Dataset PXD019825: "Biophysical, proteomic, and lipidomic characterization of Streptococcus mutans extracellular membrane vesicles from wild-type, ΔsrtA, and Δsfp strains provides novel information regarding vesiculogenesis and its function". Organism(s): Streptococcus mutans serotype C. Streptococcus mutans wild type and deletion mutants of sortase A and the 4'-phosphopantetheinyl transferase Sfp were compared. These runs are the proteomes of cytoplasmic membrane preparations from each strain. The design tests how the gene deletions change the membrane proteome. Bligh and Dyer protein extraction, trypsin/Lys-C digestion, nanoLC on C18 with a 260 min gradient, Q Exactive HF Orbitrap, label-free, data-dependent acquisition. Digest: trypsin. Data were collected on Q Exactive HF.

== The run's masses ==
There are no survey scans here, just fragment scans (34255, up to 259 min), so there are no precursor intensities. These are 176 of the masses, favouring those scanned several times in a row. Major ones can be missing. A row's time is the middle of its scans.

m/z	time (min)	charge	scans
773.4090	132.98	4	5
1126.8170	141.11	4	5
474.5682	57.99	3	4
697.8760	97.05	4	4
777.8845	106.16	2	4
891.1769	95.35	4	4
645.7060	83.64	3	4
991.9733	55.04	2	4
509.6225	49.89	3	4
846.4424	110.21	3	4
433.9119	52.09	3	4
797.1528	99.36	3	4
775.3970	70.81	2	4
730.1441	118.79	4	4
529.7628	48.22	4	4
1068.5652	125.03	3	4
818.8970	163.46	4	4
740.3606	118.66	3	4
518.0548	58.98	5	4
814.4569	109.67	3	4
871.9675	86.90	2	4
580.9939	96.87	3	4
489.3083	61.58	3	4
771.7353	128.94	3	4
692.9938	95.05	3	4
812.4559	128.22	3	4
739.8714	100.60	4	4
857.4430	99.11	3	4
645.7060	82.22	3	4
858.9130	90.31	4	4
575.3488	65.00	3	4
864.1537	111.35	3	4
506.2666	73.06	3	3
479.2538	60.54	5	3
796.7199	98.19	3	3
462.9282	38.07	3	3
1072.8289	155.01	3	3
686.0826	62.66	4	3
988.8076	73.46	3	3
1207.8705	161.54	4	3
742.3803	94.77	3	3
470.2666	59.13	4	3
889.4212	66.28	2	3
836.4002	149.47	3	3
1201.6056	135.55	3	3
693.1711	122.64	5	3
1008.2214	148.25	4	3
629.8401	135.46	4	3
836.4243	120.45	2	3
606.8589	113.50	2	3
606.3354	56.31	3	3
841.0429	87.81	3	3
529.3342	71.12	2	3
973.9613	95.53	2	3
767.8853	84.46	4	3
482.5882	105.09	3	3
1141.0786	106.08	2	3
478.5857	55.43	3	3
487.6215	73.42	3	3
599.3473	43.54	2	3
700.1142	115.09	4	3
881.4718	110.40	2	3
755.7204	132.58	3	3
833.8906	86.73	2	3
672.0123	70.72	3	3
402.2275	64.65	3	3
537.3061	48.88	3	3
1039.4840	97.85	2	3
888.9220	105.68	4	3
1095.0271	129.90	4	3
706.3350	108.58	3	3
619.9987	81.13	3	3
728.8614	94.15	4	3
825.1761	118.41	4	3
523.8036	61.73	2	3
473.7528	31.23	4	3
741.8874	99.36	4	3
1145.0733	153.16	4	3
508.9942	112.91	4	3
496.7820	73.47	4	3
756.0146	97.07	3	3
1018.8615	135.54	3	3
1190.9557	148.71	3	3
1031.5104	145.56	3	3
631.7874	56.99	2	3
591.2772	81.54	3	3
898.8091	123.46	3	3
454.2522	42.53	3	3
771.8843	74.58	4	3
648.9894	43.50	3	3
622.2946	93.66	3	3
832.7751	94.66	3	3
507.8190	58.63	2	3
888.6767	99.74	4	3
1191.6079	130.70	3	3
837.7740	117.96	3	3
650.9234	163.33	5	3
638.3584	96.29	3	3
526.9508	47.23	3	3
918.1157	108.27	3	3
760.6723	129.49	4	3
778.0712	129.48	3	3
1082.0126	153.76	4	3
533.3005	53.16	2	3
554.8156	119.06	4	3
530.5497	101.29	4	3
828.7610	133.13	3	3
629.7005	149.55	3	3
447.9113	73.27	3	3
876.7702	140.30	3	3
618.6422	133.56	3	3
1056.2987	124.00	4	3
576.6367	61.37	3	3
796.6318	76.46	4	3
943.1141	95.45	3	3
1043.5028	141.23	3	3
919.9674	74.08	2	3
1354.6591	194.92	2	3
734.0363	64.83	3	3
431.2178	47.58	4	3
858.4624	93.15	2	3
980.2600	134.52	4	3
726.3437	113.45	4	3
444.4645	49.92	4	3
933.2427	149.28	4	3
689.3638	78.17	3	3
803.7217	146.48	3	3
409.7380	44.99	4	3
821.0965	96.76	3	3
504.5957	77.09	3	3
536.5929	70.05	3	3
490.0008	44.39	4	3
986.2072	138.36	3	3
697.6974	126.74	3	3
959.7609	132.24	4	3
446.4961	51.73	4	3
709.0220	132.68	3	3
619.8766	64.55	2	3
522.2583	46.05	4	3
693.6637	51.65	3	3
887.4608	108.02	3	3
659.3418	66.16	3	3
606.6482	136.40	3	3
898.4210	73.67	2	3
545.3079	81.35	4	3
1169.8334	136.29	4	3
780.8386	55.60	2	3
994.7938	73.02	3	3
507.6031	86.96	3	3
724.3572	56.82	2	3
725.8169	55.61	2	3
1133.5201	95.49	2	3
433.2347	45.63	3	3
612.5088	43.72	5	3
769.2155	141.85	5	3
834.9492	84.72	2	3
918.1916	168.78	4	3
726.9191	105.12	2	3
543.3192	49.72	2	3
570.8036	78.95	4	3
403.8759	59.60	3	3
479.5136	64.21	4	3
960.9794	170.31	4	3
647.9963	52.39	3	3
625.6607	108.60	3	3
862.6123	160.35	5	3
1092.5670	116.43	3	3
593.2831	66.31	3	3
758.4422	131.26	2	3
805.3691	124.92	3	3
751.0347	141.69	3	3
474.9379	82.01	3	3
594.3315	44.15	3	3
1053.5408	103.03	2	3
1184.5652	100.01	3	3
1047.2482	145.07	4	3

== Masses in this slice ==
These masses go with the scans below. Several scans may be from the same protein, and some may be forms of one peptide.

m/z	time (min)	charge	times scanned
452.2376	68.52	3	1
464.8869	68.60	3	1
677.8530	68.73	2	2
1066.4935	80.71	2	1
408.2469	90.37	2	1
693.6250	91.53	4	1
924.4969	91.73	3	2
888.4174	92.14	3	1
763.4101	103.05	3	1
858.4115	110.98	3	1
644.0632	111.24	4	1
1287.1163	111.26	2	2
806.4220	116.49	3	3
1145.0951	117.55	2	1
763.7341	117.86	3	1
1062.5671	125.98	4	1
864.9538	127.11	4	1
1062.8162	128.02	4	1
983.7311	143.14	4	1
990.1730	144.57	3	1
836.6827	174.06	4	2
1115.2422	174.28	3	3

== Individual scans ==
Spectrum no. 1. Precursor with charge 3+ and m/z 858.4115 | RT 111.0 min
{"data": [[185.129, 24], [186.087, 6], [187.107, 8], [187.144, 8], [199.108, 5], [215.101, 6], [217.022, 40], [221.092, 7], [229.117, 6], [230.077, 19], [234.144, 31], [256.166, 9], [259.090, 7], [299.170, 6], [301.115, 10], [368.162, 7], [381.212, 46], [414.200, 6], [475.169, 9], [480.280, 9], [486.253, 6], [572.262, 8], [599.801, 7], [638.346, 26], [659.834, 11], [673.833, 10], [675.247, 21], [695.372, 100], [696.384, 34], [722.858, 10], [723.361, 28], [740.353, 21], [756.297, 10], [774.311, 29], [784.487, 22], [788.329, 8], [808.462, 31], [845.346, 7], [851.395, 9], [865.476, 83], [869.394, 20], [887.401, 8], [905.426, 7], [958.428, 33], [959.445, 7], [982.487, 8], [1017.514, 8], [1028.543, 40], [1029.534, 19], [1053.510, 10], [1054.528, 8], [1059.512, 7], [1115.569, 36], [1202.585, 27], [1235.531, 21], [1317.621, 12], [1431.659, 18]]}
Leading candidate: VDTEEEAIALANDSSYGLGGTVFSK
P(correct): 99%
Not ruled out: none
Annotation:
| m/z | ion |
|---|---|
| 695.372 | y7+ |
| 865.476 | y9+ |
| 381.212 | y3+ |
| 1028.543 | y10+ |
| 1115.569 | y11+ |
| 958.428 | b9+ |
| 234.144 | y2+ |
| 808.462 | y8+ |
| 774.311 | b7+ |
| 1202.585 | y12+ |
| 638.346 | y6+ |
| 185.129 | internal-AI |
| 869.394 | b8-H2O+ |
| 230.077 | internal-ND |
| 1431.659 | y14+ |
| 1317.621 | y13+ |
| 756.297 | b7-H2O+ |
| 301.115 | internal-AND |
| 1053.510 | b10-H2O+ |
| 480.280 | y4+ |
| 475.169 | internal-DTEE |
| 256.166 | internal-AIA |
| 187.107 | a2+ |
| 887.401 | b8+ |
| 221.092 | internal-YG |
| 259.090 | internal-EE |
| 215.101 | b2+ |
| 186.087 | internal-AN |
| 299.170 | internal-LAN |
| 414.200 | internal-LAND |

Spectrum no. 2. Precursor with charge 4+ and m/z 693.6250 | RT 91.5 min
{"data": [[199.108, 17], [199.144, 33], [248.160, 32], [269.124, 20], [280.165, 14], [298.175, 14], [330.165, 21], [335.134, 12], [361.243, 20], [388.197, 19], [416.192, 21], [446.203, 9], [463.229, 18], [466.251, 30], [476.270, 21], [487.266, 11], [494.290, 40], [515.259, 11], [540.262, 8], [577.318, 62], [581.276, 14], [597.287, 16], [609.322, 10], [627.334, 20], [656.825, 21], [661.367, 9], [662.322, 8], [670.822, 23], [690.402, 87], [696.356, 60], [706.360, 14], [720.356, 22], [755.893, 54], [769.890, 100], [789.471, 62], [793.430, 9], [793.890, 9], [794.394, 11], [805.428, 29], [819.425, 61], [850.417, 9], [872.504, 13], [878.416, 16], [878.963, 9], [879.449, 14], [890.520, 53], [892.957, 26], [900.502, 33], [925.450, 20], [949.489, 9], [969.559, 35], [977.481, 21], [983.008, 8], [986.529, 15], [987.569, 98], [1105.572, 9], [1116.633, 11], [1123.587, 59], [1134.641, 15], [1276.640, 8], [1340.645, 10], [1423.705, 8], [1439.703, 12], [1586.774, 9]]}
Leading candidate: VVYGNKPIDHPGNFVFPTVLTDITK
P(correct): 99%
Not ruled out: none
Annotation:
| m/z | ion |
|---|---|
| 769.890 | b14++ |
| 987.569 | y9+ |
| 690.402 | y6+ |
| 789.471 | y7+ |
| 577.318 | y5+ |
| 819.425 | b15++ |
| 696.356 | b13++ |
| 1123.587 | b10+ |
| 890.520 | y8+ |
| 494.290 | y9++ |
| 969.559 | y9-H2O+ |
| 199.144 | b2+ |
| 248.160 | y2+ |
| 892.957 | b16++ |
| 330.165 | internal-LTD |
| 416.192 | internal-PGNF |
| 476.270 | y4+ |
| 361.243 | y3+ |
| 269.124 | internal-PGN |
| 627.334 | internal-PTVLTD |
| 463.229 | internal-YGNK |
| 199.108 | internal-PT |
| 1134.641 | y10+ |
| 986.529 | b9+ |
| 280.165 | internal-PTV-H2O |
| 298.175 | internal-PTV |
| 872.504 | y8-H2O+ |
| 335.134 | internal-YGN |
| 1116.633 | y10-H2O+ |
| 515.259 | b5-H2O+ |
| 661.367 | b6+ |
| 1105.572 | b10-H2O+ |
| 983.008 | b18-H2O++ |

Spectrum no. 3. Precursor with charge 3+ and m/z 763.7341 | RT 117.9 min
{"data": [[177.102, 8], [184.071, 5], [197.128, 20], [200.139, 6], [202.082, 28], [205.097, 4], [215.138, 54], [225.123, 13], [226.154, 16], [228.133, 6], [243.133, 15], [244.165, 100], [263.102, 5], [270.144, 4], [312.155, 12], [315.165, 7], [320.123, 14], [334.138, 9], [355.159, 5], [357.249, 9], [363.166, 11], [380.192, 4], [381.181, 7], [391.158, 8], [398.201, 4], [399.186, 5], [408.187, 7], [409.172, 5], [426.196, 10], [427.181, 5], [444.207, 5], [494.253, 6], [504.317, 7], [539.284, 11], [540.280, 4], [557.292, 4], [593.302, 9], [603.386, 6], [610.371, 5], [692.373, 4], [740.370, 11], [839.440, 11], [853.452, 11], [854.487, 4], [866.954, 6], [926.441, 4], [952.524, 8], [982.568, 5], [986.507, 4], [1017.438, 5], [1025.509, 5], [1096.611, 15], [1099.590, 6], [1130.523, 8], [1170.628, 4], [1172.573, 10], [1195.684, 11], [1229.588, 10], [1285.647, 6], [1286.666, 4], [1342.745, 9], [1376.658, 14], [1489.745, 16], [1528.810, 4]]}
Leading candidate: ELSNLGFDAFVNEHLVFIPK
P(correct): 99%
Not ruled out: none
Annotation:
| m/z | ion |
|---|---|
| 244.165 | y2+ |
| 215.138 | a2+ |
| 202.082 | internal-SN |
| 226.154 | y2-H2O+ |
| 1096.611 | y9+ |
| 243.133 | b2+ |
| 320.123 | internal-GFD |
| 225.123 | b2-H2O+ |
| 312.155 | b3-H2O+ |
| 539.284 | b5-H2O+ |
| 1195.684 | y10+ |
| 426.196 | b4-H2O+ |
| 1342.745 | y11+ |
| 334.138 | internal-FDA |
| 357.249 | y3+ |
| 391.158 | internal-GFDA |
| 177.102 | internal-GF-CO |
| 315.165 | internal-LSN |
| 504.317 | y4+ |
| 200.139 | internal-NL-CO |
| 603.386 | y5+ |
| 866.954 | y15++ |
| 228.133 | internal-NL |
| 184.071 | internal-SN-H2O |
| 982.568 | y8+ |
| 427.181 | b4-NH3+ |
| 444.207 | b4+ |
| 263.102 | internal-FD |
| 1528.810 | y13+ |
| 205.097 | internal-GF |
| 380.192 | internal-EHL |
| 557.292 | b5+ |

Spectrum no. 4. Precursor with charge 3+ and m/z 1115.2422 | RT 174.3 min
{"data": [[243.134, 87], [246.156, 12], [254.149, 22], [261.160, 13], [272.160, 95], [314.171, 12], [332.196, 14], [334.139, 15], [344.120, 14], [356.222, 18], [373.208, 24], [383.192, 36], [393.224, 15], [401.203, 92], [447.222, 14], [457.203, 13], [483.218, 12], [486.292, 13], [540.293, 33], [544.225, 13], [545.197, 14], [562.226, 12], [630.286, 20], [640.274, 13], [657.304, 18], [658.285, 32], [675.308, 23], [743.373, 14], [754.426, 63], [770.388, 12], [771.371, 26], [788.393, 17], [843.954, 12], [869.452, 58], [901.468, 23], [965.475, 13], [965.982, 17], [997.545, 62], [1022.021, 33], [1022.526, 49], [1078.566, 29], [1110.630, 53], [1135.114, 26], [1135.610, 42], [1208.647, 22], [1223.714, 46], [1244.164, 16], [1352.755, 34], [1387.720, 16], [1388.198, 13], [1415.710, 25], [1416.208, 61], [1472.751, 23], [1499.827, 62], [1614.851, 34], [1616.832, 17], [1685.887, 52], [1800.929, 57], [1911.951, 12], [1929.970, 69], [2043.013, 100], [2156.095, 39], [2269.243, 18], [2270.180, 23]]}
Leading candidate: SALELGGNDAFLILEDADFELLKDTIFFAR
P(correct): 99%
Not ruled out: none
Annotation:
| m/z | ion |
|---|---|
| 272.160 | b3+ |
| 401.203 | b4+ |
| 243.134 | internal-LE |
| 1929.970 | y16+ |
| 754.426 | y6+ |
| 997.545 | y8+ |
| 1499.827 | y12+ |
| 1416.208 | y25++ 13C |
| 869.452 | y7+ |
| 1800.929 | y15+ |
| 1110.630 | y9+ |
| 1685.887 | y14+ |
| 1022.526 | y17++ 13C |
| 1223.714 | y10+ |
| 1135.610 | y19++ 13C |
| 383.192 | b4-H2O+ |
| 1614.851 | y13+ |
| 1352.755 | y11+ |
| 1022.021 | y17++ |
| 540.293 | y4+ |
| 1078.566 | y18++ |
| 1135.114 | y19++ |
| 1415.710 | y25++ |
| 373.208 | a4+ |
| 1208.647 | y20++ |
| 254.149 | b3-H2O+ |
| 965.982 | y16++ 13C |
| 1244.164 | y21++ |
| 393.224 | y3+ |
| 334.139 | internal-DAF |
| 332.196 | internal-AFL |
| 344.120 | internal-GGND |
| 447.222 | internal-DAFL |
| 965.475 | y16++ |
| 261.160 | internal-FL |
| 1911.951 | y16-H2O+ |
| 246.156 | y2+ |
| 314.171 | internal-ALE |

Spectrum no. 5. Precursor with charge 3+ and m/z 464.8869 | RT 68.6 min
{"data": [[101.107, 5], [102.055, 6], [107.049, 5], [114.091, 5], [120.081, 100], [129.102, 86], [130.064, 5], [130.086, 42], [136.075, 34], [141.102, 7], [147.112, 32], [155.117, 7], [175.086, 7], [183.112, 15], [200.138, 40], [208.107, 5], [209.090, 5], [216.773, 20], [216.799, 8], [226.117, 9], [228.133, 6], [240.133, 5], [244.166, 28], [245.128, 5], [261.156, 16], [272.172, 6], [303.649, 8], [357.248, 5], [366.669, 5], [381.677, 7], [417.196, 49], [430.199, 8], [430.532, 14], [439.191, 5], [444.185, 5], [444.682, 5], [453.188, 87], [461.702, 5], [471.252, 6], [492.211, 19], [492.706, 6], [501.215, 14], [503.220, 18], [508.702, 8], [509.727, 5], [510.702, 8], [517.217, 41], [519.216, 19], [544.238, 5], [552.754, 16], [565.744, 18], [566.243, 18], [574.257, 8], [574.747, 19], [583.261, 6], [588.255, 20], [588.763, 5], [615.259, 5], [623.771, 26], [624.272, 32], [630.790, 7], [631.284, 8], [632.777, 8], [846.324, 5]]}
Leading candidate: NLFLTYDQVNK with a calcium ion in place of two protons (+37.947 Da) (unlocalised)
P(correct): 90%
Not ruled out: none
Annotation:
| m/z | ion |
|---|---|
| 120.081 | immonium F |
| 453.188 | y7++ |
| 129.102 | y1-H2O+ |
| 130.086 | y1-NH3+ |
| 200.138 | a2+ |
| 136.075 | immonium Y |
| 147.112 | y1+ |
| 574.747 | y9-NH3++ |
| 261.156 | y2+ |
| 501.215 | y8-NH3++ |
| 631.284 | y10-NH3++ |
| 574.257 | y9-H2O++ |
| 630.790 | y10-H2O++ |
| 471.252 | b4-NH3+ |
| 583.261 | y9++ |
| 228.133 | b2+ |
| 101.107 | immonium K |
| 509.727 | y8++ |
| 444.185 | y7-H2O++ |

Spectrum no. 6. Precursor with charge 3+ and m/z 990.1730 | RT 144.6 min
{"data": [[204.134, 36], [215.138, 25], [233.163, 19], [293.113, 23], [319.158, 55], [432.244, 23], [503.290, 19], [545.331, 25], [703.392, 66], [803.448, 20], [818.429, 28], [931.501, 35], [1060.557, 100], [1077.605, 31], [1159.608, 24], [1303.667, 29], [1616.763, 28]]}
Leading candidate: TTLFNLLTGVYEPSEGSVELDGTLLN(deam)GK
P(correct): 90%
Not ruled out: none
Annotation:
| m/z | ion |
|---|---|
| 1060.557 | y10+ |
| 703.392 | y7+ |
| 319.158 | y3+ |
| 204.134 | y2+ |
| 931.501 | y9+ |
| 1303.667 | y13+ |
| 818.429 | y8+ |
| 545.331 | y5+ |
| 215.138 | internal-TL |
| 1159.608 | y11+ |
| 432.244 | y4+ |
| 293.113 | internal-YE |

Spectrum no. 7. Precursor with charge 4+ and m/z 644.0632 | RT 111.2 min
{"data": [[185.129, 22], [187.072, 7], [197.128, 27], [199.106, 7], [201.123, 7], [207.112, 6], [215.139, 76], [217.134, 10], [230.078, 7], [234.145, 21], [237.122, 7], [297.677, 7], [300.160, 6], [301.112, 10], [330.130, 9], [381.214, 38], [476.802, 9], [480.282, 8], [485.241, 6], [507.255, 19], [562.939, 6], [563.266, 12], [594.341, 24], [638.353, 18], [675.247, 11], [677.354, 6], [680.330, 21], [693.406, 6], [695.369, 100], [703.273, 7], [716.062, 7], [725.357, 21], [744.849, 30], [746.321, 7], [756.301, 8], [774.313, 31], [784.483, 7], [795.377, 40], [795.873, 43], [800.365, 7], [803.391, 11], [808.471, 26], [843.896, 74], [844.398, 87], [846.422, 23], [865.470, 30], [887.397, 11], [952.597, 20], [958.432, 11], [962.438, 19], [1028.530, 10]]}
The same neutral mass as scan 1, at another charge and at about the same time. The peaks in common include that scan's y2+, y3+, y4+, y6+, y7+, y8+, y9+ and y10+.
Leading candidate: VDTEEEAIALANDSSYGLGGTVFSK
P(correct): 99%
Not ruled out: none
Annotation:
| m/z | ion |
|---|---|
| 695.369 | y7+ |
| 381.214 | y3+ |
| 774.313 | b7+ |
| 865.470 | y9+ |
| 808.471 | y8+ |
| 234.145 | y2+ |
| 638.353 | y6+ |
| 958.432 | b9+ |
| 887.397 | b8+ |
| 301.112 | internal-AND |
| 1028.530 | y10+ |
| 330.130 | internal-EEA |
| 480.282 | y4+ |
| 756.301 | b7-H2O+ |
| 703.273 | b6+ |
| 746.321 | a7+ |
| 677.354 | y7-H2O+ |

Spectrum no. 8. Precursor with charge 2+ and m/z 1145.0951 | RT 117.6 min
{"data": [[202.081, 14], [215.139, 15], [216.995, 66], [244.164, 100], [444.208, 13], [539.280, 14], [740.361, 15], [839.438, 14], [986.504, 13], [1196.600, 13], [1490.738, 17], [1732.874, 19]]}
Leading candidate: ELSNLGFDAFVNEHLVFIPK
P(correct): 60%
Not ruled out: something else 40%
Annotation:
| m/z | ion |
|---|---|
| 244.164 | y2+ |
| 1732.874 | y15+ |
| 215.139 | a2+ |
| 202.081 | internal-SN |
| 539.280 | b5-H2O+ |
| 444.208 | b4+ |

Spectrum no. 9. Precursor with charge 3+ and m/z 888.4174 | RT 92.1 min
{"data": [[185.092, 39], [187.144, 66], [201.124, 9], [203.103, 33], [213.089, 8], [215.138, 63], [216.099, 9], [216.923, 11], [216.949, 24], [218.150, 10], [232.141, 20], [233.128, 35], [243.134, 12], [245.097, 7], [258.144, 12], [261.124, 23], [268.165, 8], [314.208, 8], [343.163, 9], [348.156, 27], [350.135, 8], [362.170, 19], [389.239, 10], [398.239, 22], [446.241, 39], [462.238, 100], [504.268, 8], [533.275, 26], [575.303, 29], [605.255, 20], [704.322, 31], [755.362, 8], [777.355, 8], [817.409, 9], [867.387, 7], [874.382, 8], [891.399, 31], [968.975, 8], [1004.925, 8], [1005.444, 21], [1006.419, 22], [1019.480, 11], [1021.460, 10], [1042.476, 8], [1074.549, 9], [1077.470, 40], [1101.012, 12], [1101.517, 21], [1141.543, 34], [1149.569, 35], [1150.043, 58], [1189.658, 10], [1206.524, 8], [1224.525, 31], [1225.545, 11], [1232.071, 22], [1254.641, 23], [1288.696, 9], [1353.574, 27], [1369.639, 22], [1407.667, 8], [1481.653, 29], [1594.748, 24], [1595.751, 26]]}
Leading candidate: TTYPYTNEVLKEFAN(deam)NSDADLEK
P(correct): 95%
Not ruled out: none
Annotation:
| m/z | ion |
|---|---|
| 1077.470 | y10+ |
| 185.092 | b2-H2O+ |
| 203.103 | b2+ |
| 891.399 | y8+ |
| 1224.525 | y11+ |
| 704.322 | internal-PYTNEV |
| 575.303 | y5+ |
| 1481.653 | y13+ |
| 348.156 | b3-H2O+ |
| 1353.574 | y12+ |
| 1595.751 | y14+ 13C |
| 1594.748 | y14+ |
| 1006.419 | y9+ |
| 1101.517 | y19++ 13C |
| 605.255 | internal-PYTNE |
| 362.170 | internal-TYP |
| 258.144 | y2-H2O+ |
| 1101.012 | y19++ |
| 1019.480 | y18++ |
| 389.239 | y3+ |
| 504.268 | y4+ |
| 874.382 | y8-NH3+ |
| 1206.524 | y11-H2O+ |
| 968.975 | y17++ |
| 777.355 | y7+ |

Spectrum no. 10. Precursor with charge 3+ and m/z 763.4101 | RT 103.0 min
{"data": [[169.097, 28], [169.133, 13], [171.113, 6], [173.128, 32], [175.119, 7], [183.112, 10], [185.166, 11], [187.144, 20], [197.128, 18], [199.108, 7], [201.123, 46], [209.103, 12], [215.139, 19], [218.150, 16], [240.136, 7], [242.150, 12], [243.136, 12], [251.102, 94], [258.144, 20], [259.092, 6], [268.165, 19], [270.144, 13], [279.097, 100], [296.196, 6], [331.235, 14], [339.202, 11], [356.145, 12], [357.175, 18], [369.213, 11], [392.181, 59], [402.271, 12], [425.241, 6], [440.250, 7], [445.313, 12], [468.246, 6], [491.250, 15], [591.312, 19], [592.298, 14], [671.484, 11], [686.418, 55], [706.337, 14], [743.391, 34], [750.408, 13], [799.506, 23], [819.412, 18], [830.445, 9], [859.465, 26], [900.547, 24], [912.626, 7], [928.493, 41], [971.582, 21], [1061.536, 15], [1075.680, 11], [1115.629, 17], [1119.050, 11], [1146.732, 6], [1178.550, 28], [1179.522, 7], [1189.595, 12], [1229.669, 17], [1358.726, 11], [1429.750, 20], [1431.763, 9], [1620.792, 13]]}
Leading candidate: DYIVTPAVAENGSATLGNLALAK
P(correct): 99%
Not ruled out: none
Annotation:
| m/z | ion |
|---|---|
| 279.097 | b2+ |
| 251.102 | a2+ |
| 392.181 | b3+ |
| 686.418 | y7+ |
| 201.123 | y2-NH3+ |
| 169.097 | internal-PA |
| 859.465 | b8+ |
| 900.547 | y9+ |
| 799.506 | y8+ |
| 971.582 | y10+ |
| 187.144 | internal-TL-CO |
| 1429.750 | y15+ |
| 268.165 | internal-PAV |
| 215.139 | internal-TL |
| 197.128 | internal-TL-H2O |
| 1115.629 | y12+ |
| 1229.669 | y13+ |
| 218.150 | y2+ |
| 491.250 | b4+ |
| 331.235 | y3+ |
| 592.298 | b5+ |
| 270.144 | internal-TPA |
| 402.271 | y4+ |
| 242.150 | internal-AVA |
| 339.202 | internal-PAVA |
| 1358.726 | y14+ |
| 369.213 | internal-VTPA |
| 199.108 | internal-TP |
| 171.113 | internal-AV |
| 468.246 | internal-PAVAE |

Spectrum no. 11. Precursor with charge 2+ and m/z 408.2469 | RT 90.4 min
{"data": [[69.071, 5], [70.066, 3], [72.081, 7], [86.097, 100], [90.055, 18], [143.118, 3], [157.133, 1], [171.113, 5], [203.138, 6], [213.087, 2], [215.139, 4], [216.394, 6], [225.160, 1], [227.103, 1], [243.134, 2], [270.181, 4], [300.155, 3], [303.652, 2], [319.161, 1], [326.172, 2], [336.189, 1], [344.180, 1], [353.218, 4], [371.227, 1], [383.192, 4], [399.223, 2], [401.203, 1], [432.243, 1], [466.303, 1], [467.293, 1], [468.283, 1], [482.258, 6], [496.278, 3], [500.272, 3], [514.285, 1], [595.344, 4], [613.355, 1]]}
Leading candidate: VGLETLIA
P(correct): 99%
Not ruled out: none
Annotation:
| m/z | ion |
|---|---|
| 86.097 | immonium L/I |
| 90.055 | y1+ |
| 72.081 | immonium V |
| 203.138 | y2+ |
| 482.258 | b5-H2O+ |
| 171.113 | internal-GL |
| 270.181 | b3+ |
| 215.139 | internal-TL |
| 595.344 | b6-H2O+ |
| 300.155 | internal-GLE |
| 143.118 | internal-GL-CO |
| 500.272 | b5+ |
| 326.172 | internal-LET-H2O |
| 399.223 | b4+ |
| 243.134 | internal-LE |
| 613.355 | b6+ |
| 371.227 | a4+ |
| 401.203 | internal-GLET |
| 344.180 | internal-LET |

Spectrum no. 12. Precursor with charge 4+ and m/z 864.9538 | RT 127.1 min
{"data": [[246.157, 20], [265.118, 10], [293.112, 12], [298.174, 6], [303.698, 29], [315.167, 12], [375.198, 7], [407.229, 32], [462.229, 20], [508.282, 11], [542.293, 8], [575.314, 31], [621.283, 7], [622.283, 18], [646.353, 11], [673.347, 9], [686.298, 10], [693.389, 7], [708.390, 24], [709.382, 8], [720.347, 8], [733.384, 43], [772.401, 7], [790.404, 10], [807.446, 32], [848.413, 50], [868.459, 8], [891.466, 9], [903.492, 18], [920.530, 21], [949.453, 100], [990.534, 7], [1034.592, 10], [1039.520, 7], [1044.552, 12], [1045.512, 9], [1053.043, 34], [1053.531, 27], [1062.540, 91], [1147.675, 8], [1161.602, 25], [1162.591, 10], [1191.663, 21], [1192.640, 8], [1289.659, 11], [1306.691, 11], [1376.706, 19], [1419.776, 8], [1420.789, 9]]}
Against scan 6, the neutral mass is about 488.29 Da heavier. Moved by the same mass: that scan's y3+ to 807.446 (y7+ here), y4+ to 920.530 (y8+ here), y7+ to 1191.663 (y11+ here), y8+ to 1306.691 (y12+ here), y9+ to 1419.776 (y13+ here).
Leading candidate: TTLFNLLTGVYEPSEGSVELDGTLLNGKTPYK
P(correct): 90%
Not ruled out: none
Annotation:
| m/z | ion |
|---|---|
| 1053.043 | y20++ |
| 807.446 | y7+ |
| 407.229 | y3+ |
| 920.530 | y8+ |
| 1191.663 | y11+ |
| 903.492 | y8-NH3+ |
| 508.282 | y4+ |
| 1289.659 | y12-NH3+ |
| 1306.691 | y12+ |
| 790.404 | y7-NH3+ |
| 673.347 | b6-NH3+ |
| 1420.789 | y13+ 13C |
| 1419.776 | y13+ |
| 693.389 | y6+ |
| 298.174 | b3-H2O+ |

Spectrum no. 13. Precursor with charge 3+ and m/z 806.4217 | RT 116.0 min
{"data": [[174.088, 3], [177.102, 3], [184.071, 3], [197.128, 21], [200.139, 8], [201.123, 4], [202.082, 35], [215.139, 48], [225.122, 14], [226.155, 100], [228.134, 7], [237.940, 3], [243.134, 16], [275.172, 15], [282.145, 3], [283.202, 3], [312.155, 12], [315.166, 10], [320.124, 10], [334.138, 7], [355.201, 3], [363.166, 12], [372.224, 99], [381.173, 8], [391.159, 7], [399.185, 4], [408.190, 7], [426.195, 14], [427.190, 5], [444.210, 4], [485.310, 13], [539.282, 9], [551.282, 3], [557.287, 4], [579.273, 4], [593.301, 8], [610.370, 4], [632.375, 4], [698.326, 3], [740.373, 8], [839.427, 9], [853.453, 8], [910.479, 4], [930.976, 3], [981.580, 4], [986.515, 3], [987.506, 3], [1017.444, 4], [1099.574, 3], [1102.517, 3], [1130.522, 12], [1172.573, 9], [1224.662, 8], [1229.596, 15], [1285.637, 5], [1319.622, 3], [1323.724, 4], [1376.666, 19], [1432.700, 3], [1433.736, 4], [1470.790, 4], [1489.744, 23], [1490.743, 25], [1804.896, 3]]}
Compared with scan 3, the neutral mass is about 128.06 Da heavier. Shared peaks include that scan's b2+, b4+ and b5+. Moved by the same mass: scan 3's y2+ to 372.224 (y3+ here), y3+ to 485.310 (y4+ here), y4+ to 632.375 (y5+ here), y9+ to 1224.662 (y10+ here), y10+ to 1323.724 (y11+ here).
Leading candidate: ELSNLGFDAFVNEHLVFIPKQ
P(correct): 99%
Not ruled out: none
Annotation:
| m/z | ion |
|---|---|
| 372.224 | y3+ |
| 215.139 | a2+ |
| 243.134 | b2+ |
| 275.172 | y2+ |
| 225.122 | b2-H2O+ |
| 426.195 | b4-H2O+ |
| 485.310 | y4+ |
| 312.155 | b3-H2O+ |
| 315.166 | internal-LSN |
| 320.124 | internal-GFD |
| 539.282 | b5-H2O+ |
| 1224.662 | y10+ |
| 334.138 | internal-FDA |
| 391.159 | internal-GFDA |
| 427.190 | b4-NH3+ |
| 632.375 | y5+ |
| 557.287 | b5+ |
| 1323.724 | y11+ |
| 444.210 | b4+ |
| 1470.790 | y12+ |
| 981.580 | y8+ |
| 355.201 | y3-NH3+ |
| 930.976 | y16++ |
| 987.506 | y17++ |

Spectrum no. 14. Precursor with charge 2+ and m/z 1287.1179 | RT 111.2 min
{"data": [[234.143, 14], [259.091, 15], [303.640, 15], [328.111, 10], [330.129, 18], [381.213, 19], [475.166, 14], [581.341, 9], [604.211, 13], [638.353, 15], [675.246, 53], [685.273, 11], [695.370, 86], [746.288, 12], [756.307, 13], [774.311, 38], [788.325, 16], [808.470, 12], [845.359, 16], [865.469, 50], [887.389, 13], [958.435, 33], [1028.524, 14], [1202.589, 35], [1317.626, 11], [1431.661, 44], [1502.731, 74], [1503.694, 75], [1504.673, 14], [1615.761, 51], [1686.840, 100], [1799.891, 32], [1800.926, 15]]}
The same neutral mass as scan 7, at another charge and at about the same time. Recurring here: scan 7's b9+, y2+, y3+, y6+, y7+, y8+, y9+ and y10+.
Leading candidate: VDTEEEAIALANDSSYGLGGTVFSK
P(correct): 99%
Not ruled out: none
Annotation:
| m/z | ion |
|---|---|
| 1686.840 | y17+ |
| 695.370 | y7+ |
| 1502.731 | y15+ |
| 1615.761 | y16+ |
| 865.469 | y9+ |
| 1431.661 | y14+ |
| 774.311 | b7+ |
| 1202.589 | y12+ |
| 958.435 | b9+ |
| 1799.891 | y18+ |
| 381.213 | y3+ |
| 330.129 | internal-EEA |
| 259.091 | internal-EE |
| 638.353 | y6+ |
| 1028.524 | y10+ |
| 475.166 | internal-DTEE |
| 234.143 | y2+ |
| 756.307 | b7-H2O+ |
| 887.389 | b8+ |
| 808.470 | y8+ |
| 685.273 | b6-H2O+ |
| 1317.626 | y13+ |

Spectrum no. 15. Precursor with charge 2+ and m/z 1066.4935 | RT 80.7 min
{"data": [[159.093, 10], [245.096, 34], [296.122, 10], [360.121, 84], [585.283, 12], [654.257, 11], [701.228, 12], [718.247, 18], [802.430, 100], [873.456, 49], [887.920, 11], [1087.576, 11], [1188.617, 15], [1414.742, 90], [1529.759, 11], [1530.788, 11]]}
Leading candidate: WGDPM(ox)DPETTLAPLSSAEAK
P(correct): 60%
Not ruled out: something else 40%
Annotation:
| m/z | ion |
|---|---|
| 802.430 | y8+ |
| 1414.742 | y14+ |
| 360.121 | internal-DPM(ox) |
| 873.456 | y9+ |
| 245.096 | internal-PM(ox) |
| 718.247 | b6+ |
| 585.283 | internal-PLSSAE |
| 1529.759 | y15+ |
| 159.093 | immonium W |

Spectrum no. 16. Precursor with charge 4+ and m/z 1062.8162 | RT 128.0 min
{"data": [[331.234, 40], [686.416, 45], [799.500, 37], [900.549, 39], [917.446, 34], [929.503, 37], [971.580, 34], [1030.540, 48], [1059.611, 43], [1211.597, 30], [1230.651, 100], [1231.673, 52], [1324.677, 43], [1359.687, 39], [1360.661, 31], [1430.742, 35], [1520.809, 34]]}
Compared with scan 10, the neutral mass is about 1960.03 Da heavier. The peaks in common include that scan's y3+, y7+, y8+, y9+ and y10+.
Leading candidate: EKFTSLLNDYLPVPDVKDYIVTPAVAEN(deam)GSATLGNLALAK
P(correct): 85%
Not ruled out: something else 15%
Annotation:
| m/z | ion |
|---|---|
| 1230.651 | y13+ |
| 1030.540 | b9-H2O+ |
| 686.416 | y7+ |
| 1324.677 | b11+ |
| 331.234 | y3+ |
| 900.549 | y9+ |
| 1359.687 | y14+ |
| 799.500 | y8+ |
| 1430.742 | y15+ |
| 971.580 | y10+ |
| 1520.809 | b13+ |
| 1211.597 | b10+ |

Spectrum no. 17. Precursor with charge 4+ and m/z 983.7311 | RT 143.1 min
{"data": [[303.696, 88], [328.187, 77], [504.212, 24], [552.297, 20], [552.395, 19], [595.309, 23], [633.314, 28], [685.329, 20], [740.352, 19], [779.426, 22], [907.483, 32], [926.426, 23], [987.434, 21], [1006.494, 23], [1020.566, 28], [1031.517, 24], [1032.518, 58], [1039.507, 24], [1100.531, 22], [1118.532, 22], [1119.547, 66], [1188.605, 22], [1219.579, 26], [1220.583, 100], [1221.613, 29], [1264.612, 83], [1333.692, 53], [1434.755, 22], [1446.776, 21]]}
Leading candidate: DLVLAQAAGTTSSMIKNEWPQYDFPQIADFSMLDK via the M+1 peak
P(correct): 55%
Not ruled out: something else 45%
Annotation:
| m/z | ion |
|---|---|
| 1264.612 | y11+ |
| 328.187 | b3+ |
| 1039.507 | y9+ |
| 926.426 | y8+ |
| 740.352 | y6+ |

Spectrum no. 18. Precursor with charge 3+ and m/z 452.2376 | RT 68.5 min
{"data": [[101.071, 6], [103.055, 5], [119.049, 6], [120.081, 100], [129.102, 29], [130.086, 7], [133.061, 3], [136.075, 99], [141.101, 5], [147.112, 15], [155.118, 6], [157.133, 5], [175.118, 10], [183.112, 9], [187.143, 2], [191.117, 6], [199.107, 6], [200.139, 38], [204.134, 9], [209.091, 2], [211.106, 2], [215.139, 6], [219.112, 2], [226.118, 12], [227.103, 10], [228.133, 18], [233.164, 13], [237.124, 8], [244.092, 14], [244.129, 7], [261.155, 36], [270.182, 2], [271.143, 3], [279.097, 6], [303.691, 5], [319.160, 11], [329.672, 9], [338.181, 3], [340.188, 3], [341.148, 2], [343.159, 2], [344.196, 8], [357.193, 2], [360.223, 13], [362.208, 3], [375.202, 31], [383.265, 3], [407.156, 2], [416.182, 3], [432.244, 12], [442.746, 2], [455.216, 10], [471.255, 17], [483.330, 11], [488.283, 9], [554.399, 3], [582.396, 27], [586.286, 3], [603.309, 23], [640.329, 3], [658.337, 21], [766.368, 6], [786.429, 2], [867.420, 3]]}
Compared with scan 5, the neutral mass is about 37.95 Da lighter. Recurring here: scan 5's b2+, y1+ and y2+.
Leading candidate: NLFLTYDQVNK
P(correct): 99%
Not ruled out: none
Annotation:
| m/z | ion |
|---|---|
| 120.081 | immonium F |
| 136.075 | immonium Y |
| 200.139 | a2+ |
| 261.155 | y2+ |
| 375.202 | b3+ |
| 129.102 | y1-H2O+ |
| 603.309 | y5+ |
| 228.133 | b2+ |
| 471.255 | b4-NH3+ |
| 147.112 | y1+ |
| 244.092 | internal-DQ |
| 360.223 | y3+ |
| 488.283 | b4+ |
| 344.196 | internal-FLT-H2O |
| 244.129 | y2-NH3+ |
| 130.086 | y1-NH3+ |
| 215.139 | internal-LT |
| 766.368 | y6+ |
| 279.097 | internal-YD |
| 101.071 | immonium Q |
| 586.286 | y5-NH3+ |
| 867.420 | b7+ |
| 362.208 | internal-FLT |
| 407.156 | internal-YDQ |
| 187.143 | internal-LT-CO |
| 211.106 | b2-NH3+ |
| 357.193 | b3-H2O+ |
| 343.159 | internal-DQV |

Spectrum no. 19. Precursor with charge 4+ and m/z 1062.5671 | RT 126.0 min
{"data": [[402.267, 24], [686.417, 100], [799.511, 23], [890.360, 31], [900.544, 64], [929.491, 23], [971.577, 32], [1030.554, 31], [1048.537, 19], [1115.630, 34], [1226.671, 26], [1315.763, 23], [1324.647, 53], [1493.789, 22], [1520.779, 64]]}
Compared with scan 16, this peptide measures about 1.00 Da lighter. The peaks in common include that scan's b13+, y7+, y8+, y9+ and y10+.
Leading candidate: EKFTSLLNDYLPVPDVKDYIVTPAVAENGSATLGNLALAK
P(correct): 60%
Not ruled out: something else 40%
Annotation:
| m/z | ion |
|---|---|
| 686.417 | y7+ |
| 900.544 | y9+ |
| 1520.779 | b13+ |
| 1324.647 | b11+ |
| 1115.630 | y12+ |
| 971.577 | y10+ |
| 402.267 | y4+ |
| 799.511 | y8+ |
| 1048.537 | b9+ |

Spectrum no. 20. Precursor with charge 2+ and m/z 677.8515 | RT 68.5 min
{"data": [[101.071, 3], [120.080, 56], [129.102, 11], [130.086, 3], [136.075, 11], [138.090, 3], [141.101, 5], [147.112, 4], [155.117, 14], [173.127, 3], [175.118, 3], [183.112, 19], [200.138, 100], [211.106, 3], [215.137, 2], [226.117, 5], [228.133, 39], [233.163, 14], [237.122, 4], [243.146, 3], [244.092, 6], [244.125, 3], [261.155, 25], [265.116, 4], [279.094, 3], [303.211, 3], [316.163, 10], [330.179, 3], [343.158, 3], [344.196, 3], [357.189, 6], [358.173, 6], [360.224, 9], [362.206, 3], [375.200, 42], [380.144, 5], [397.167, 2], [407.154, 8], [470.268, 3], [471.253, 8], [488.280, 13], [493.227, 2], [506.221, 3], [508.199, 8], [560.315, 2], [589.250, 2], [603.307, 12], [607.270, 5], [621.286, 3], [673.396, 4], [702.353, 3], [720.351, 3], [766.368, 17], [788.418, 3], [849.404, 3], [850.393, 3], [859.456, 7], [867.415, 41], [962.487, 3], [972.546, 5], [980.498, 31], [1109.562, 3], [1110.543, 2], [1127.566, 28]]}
Same neutral mass as scan 18, at another charge and at about the same time. The peaks in common include scan 18's b3+, b4+, b7+, y1+, y2+, y3+, y5+ and y6+.
Leading candidate: NLFLTYDQVNK
P(correct): 99%
Not ruled out: none
Annotation:
| m/z | ion |
|---|---|
| 200.138 | a2+ |
| 120.080 | immonium F |
| 375.200 | b3+ |
| 867.415 | b7+ |
| 228.133 | b2+ |
| 980.498 | y8+ |
| 1127.566 | y9+ |
| 261.155 | y2+ |
| 766.368 | y6+ |
| 488.280 | b4+ |
| 603.307 | y5+ |
| 136.075 | immonium Y |
| 129.102 | y1-H2O+ |
| 360.224 | y3+ |
| 471.253 | b4-NH3+ |
| 508.199 | internal-TYDQ |
| 407.154 | internal-YDQ |
| 358.173 | b3-NH3+ |
| 357.189 | b3-H2O+ |
| 244.092 | internal-DQ |
| 380.144 | internal-TYD |
| 265.116 | internal-TY |
| 147.112 | y1+ |
| 237.122 | internal-TY-CO |
| 362.206 | internal-FLT |
| 470.268 | b4-H2O+ |
| 244.125 | y2-NH3+ |
| 101.071 | immonium Q |
| 962.487 | y8-H2O+ |
| 211.106 | b2-NH3+ |
| 849.404 | b7-H2O+ |
| 130.086 | y1-NH3+ |
| 243.146 | y2-H2O+ |
| 850.393 | b7-NH3+ |
| 343.158 | internal-DQV |
| 506.221 | internal-YDQV |
| 279.094 | internal-YD |
| 1109.562 | y9-H2O+ |
| 344.196 | internal-FLT-H2O |
| 1110.543 | y9-NH3+ |
| 493.227 | internal-LTYD |
| 215.137 | internal-LT |
Probably co-isolated: LKATNSSLVYDSNNNLIADLGAEKR, 4+, precursor 677.36. Ions: y1+ 175.118, y2+ 303.211, y5+ 560.315, y6+ 673.396, y7+ 788.418, y8+ 859.456, y9+ 972.546

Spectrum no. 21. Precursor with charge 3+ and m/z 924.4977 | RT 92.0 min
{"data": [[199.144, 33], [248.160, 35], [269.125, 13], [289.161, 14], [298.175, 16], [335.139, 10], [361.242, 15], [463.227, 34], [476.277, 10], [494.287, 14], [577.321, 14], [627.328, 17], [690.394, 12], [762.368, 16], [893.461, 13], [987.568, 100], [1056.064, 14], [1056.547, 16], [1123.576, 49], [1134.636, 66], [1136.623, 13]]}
Same neutral mass as scan 2, in a different charge state and at about the same time. The peaks in common include scan 2's y2+, y3+, y4+, y5+, y6+, y9+, y9++ and y10+.
Leading candidate: VVYGNKPIDHPGNFVFPTVLTDITK
P(correct): 90%
Not ruled out: none
Annotation:
| m/z | ion |
|---|---|
| 987.568 | y9+ |
| 1134.636 | y10+ |
| 1123.576 | b10+ |
| 248.160 | y2+ |
| 463.227 | internal-YGNK |
| 199.144 | b2+ |
| 627.328 | internal-PTVLTD |
| 298.175 | internal-PTV |
| 361.242 | y3+ |
| 577.321 | y5+ |
| 494.287 | y9++ |
| 289.161 | y5++ |
| 1056.064 | y19++ |
| 269.125 | internal-PGN |
| 690.394 | y6+ |
| 476.277 | y4+ |

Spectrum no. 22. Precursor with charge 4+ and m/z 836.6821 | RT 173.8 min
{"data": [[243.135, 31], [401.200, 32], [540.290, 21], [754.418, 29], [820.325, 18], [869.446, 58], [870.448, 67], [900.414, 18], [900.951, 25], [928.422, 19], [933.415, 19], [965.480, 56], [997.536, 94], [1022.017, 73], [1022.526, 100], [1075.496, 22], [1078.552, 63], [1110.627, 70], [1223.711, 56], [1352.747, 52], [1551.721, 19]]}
The same neutral mass as scan 4, at another charge and at about the same time. Shared peaks include scan 4's y7+, y8+, y9+, y10+, y11+, y16++, y17++ and y18++.
Leading candidate: SALELGGNDAFLILEDADFELLKDTIFFAR
P(correct): 90%
Not ruled out: none
Annotation:
| m/z | ion |
|---|---|
| 1022.526 | y17++ 13C |
| 997.536 | y8+ |
| 1022.017 | y17++ |
| 1110.627 | y9+ |
| 1078.552 | y18++ |
| 869.446 | y7+ |
| 1223.711 | y10+ |
| 965.480 | y16++ |
| 1352.747 | y11+ |
| 401.200 | b4+ |
| 754.418 | y6+ |
| 900.951 | y15++ |
| 1075.496 | b11+ |
| 540.290 | y4+ |
| 928.422 | b10+ |

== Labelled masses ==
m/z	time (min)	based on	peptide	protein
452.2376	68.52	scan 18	NLFLTYDQVNK	NAD-dependent succinate-semialdehyde dehydrogenase (A0AAX1K196)
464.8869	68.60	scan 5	NLFLTYDQVNK plus a calcium ion in place of two protons (+37.947 Da), site not determined	NAD-dependent succinate-semialdehyde dehydrogenase (A0AAX1K196)
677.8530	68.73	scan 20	NLFLTYDQVNK	NAD-dependent succinate-semialdehyde dehydrogenase (A0AAX1K196)
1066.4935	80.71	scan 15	WGDPM(ox)DPETTLAPLSSAEAK (uncertain)	NAD-dependent succinate-semialdehyde dehydrogenase (A0AAX1K196), if the peptide is right
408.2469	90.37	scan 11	VGLETLIA	deoD
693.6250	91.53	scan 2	VVYGNKPIDHPGNFVFPTVLTDITK	NAD-dependent succinate-semialdehyde dehydrogenase (A0AAX1K196)
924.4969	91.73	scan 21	VVYGNKPIDHPGNFVFPTVLTDITK	NAD-dependent succinate-semialdehyde dehydrogenase (A0AAX1K196)
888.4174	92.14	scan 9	TTYPYTNEVLKEFAN(deam)NSDADLEK	NAD-dependent succinate-semialdehyde dehydrogenase (A0AAX1K196)
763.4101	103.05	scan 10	DYIVTPAVAENGSATLGNLALAK	scrK
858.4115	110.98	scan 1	VDTEEEAIALANDSSYGLGGTVFSK	NAD-dependent succinate-semialdehyde dehydrogenase (A0AAX1K196)
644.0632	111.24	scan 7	VDTEEEAIALANDSSYGLGGTVFSK	NAD-dependent succinate-semialdehyde dehydrogenase (A0AAX1K196)
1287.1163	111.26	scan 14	VDTEEEAIALANDSSYGLGGTVFSK	NAD-dependent succinate-semialdehyde dehydrogenase (A0AAX1K196)
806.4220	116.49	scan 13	ELSNLGFDAFVNEHLVFIPKQ	NAD-dependent succinate-semialdehyde dehydrogenase (A0AAX1K196)
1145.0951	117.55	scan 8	ELSNLGFDAFVNEHLVFIPK (uncertain)	NAD-dependent succinate-semialdehyde dehydrogenase (A0AAX1K196), if the peptide is right
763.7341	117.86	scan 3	ELSNLGFDAFVNEHLVFIPK	NAD-dependent succinate-semialdehyde dehydrogenase (A0AAX1K196)
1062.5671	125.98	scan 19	EKFTSLLNDYLPVPDVKDYIVTPAVAENGSATLGNLALAK (uncertain)	scrK, if the peptide is right
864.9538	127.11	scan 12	TTLFNLLTGVYEPSEGSVELDGTLLNGKTPYK	ABC transporter ATP-binding protein (A0AAX1K376)
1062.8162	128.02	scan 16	EKFTSLLNDYLPVPDVKDYIVTPAVAEN(deam)GSATLGNLALAK	scrK
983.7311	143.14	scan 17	DLVLAQAAGTTSSMIKNEWPQYDFPQIADFSMLDK via the M+1 peak (uncertain)	deoD, if the peptide is right
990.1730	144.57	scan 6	TTLFNLLTGVYEPSEGSVELDGTLLN(deam)GK	ABC transporter ATP-binding protein (A0AAX1K376)
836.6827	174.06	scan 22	SALELGGNDAFLILEDADFELLKDTIFFAR	NAD-dependent succinate-semialdehyde dehydrogenase (A0AAX1K196)
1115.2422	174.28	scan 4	SALELGGNDAFLILEDADFELLKDTIFFAR	NAD-dependent succinate-semialdehyde dehydrogenase (A0AAX1K196)

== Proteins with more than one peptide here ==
- Scans 1, 2, 3, 4, 5, 7, 9, 13, 14, 18, 20, 21 and 22: 7 peptides of NAD-dependent succinate-semialdehyde dehydrogenase (IGS65_007430, A0AAX1K196). These scans cover residues 5-27, 183-193, 226-255, 329-353, 372-396 and 438-458 of its 458 residues. Scans 8 and 15 may belong here too.
- Scans 6 and 12: 2 peptides of ABC transporter ATP-binding protein (IGS65_000435, A0AAX1K376). These scans cover residues 43-74 of its 254 residues.
- Scans 10 and 16: 2 peptides of Fructokinase (scrK, Q07211). These scans cover residues 249-288 of its 293 residues. Scan 19 may belong here too.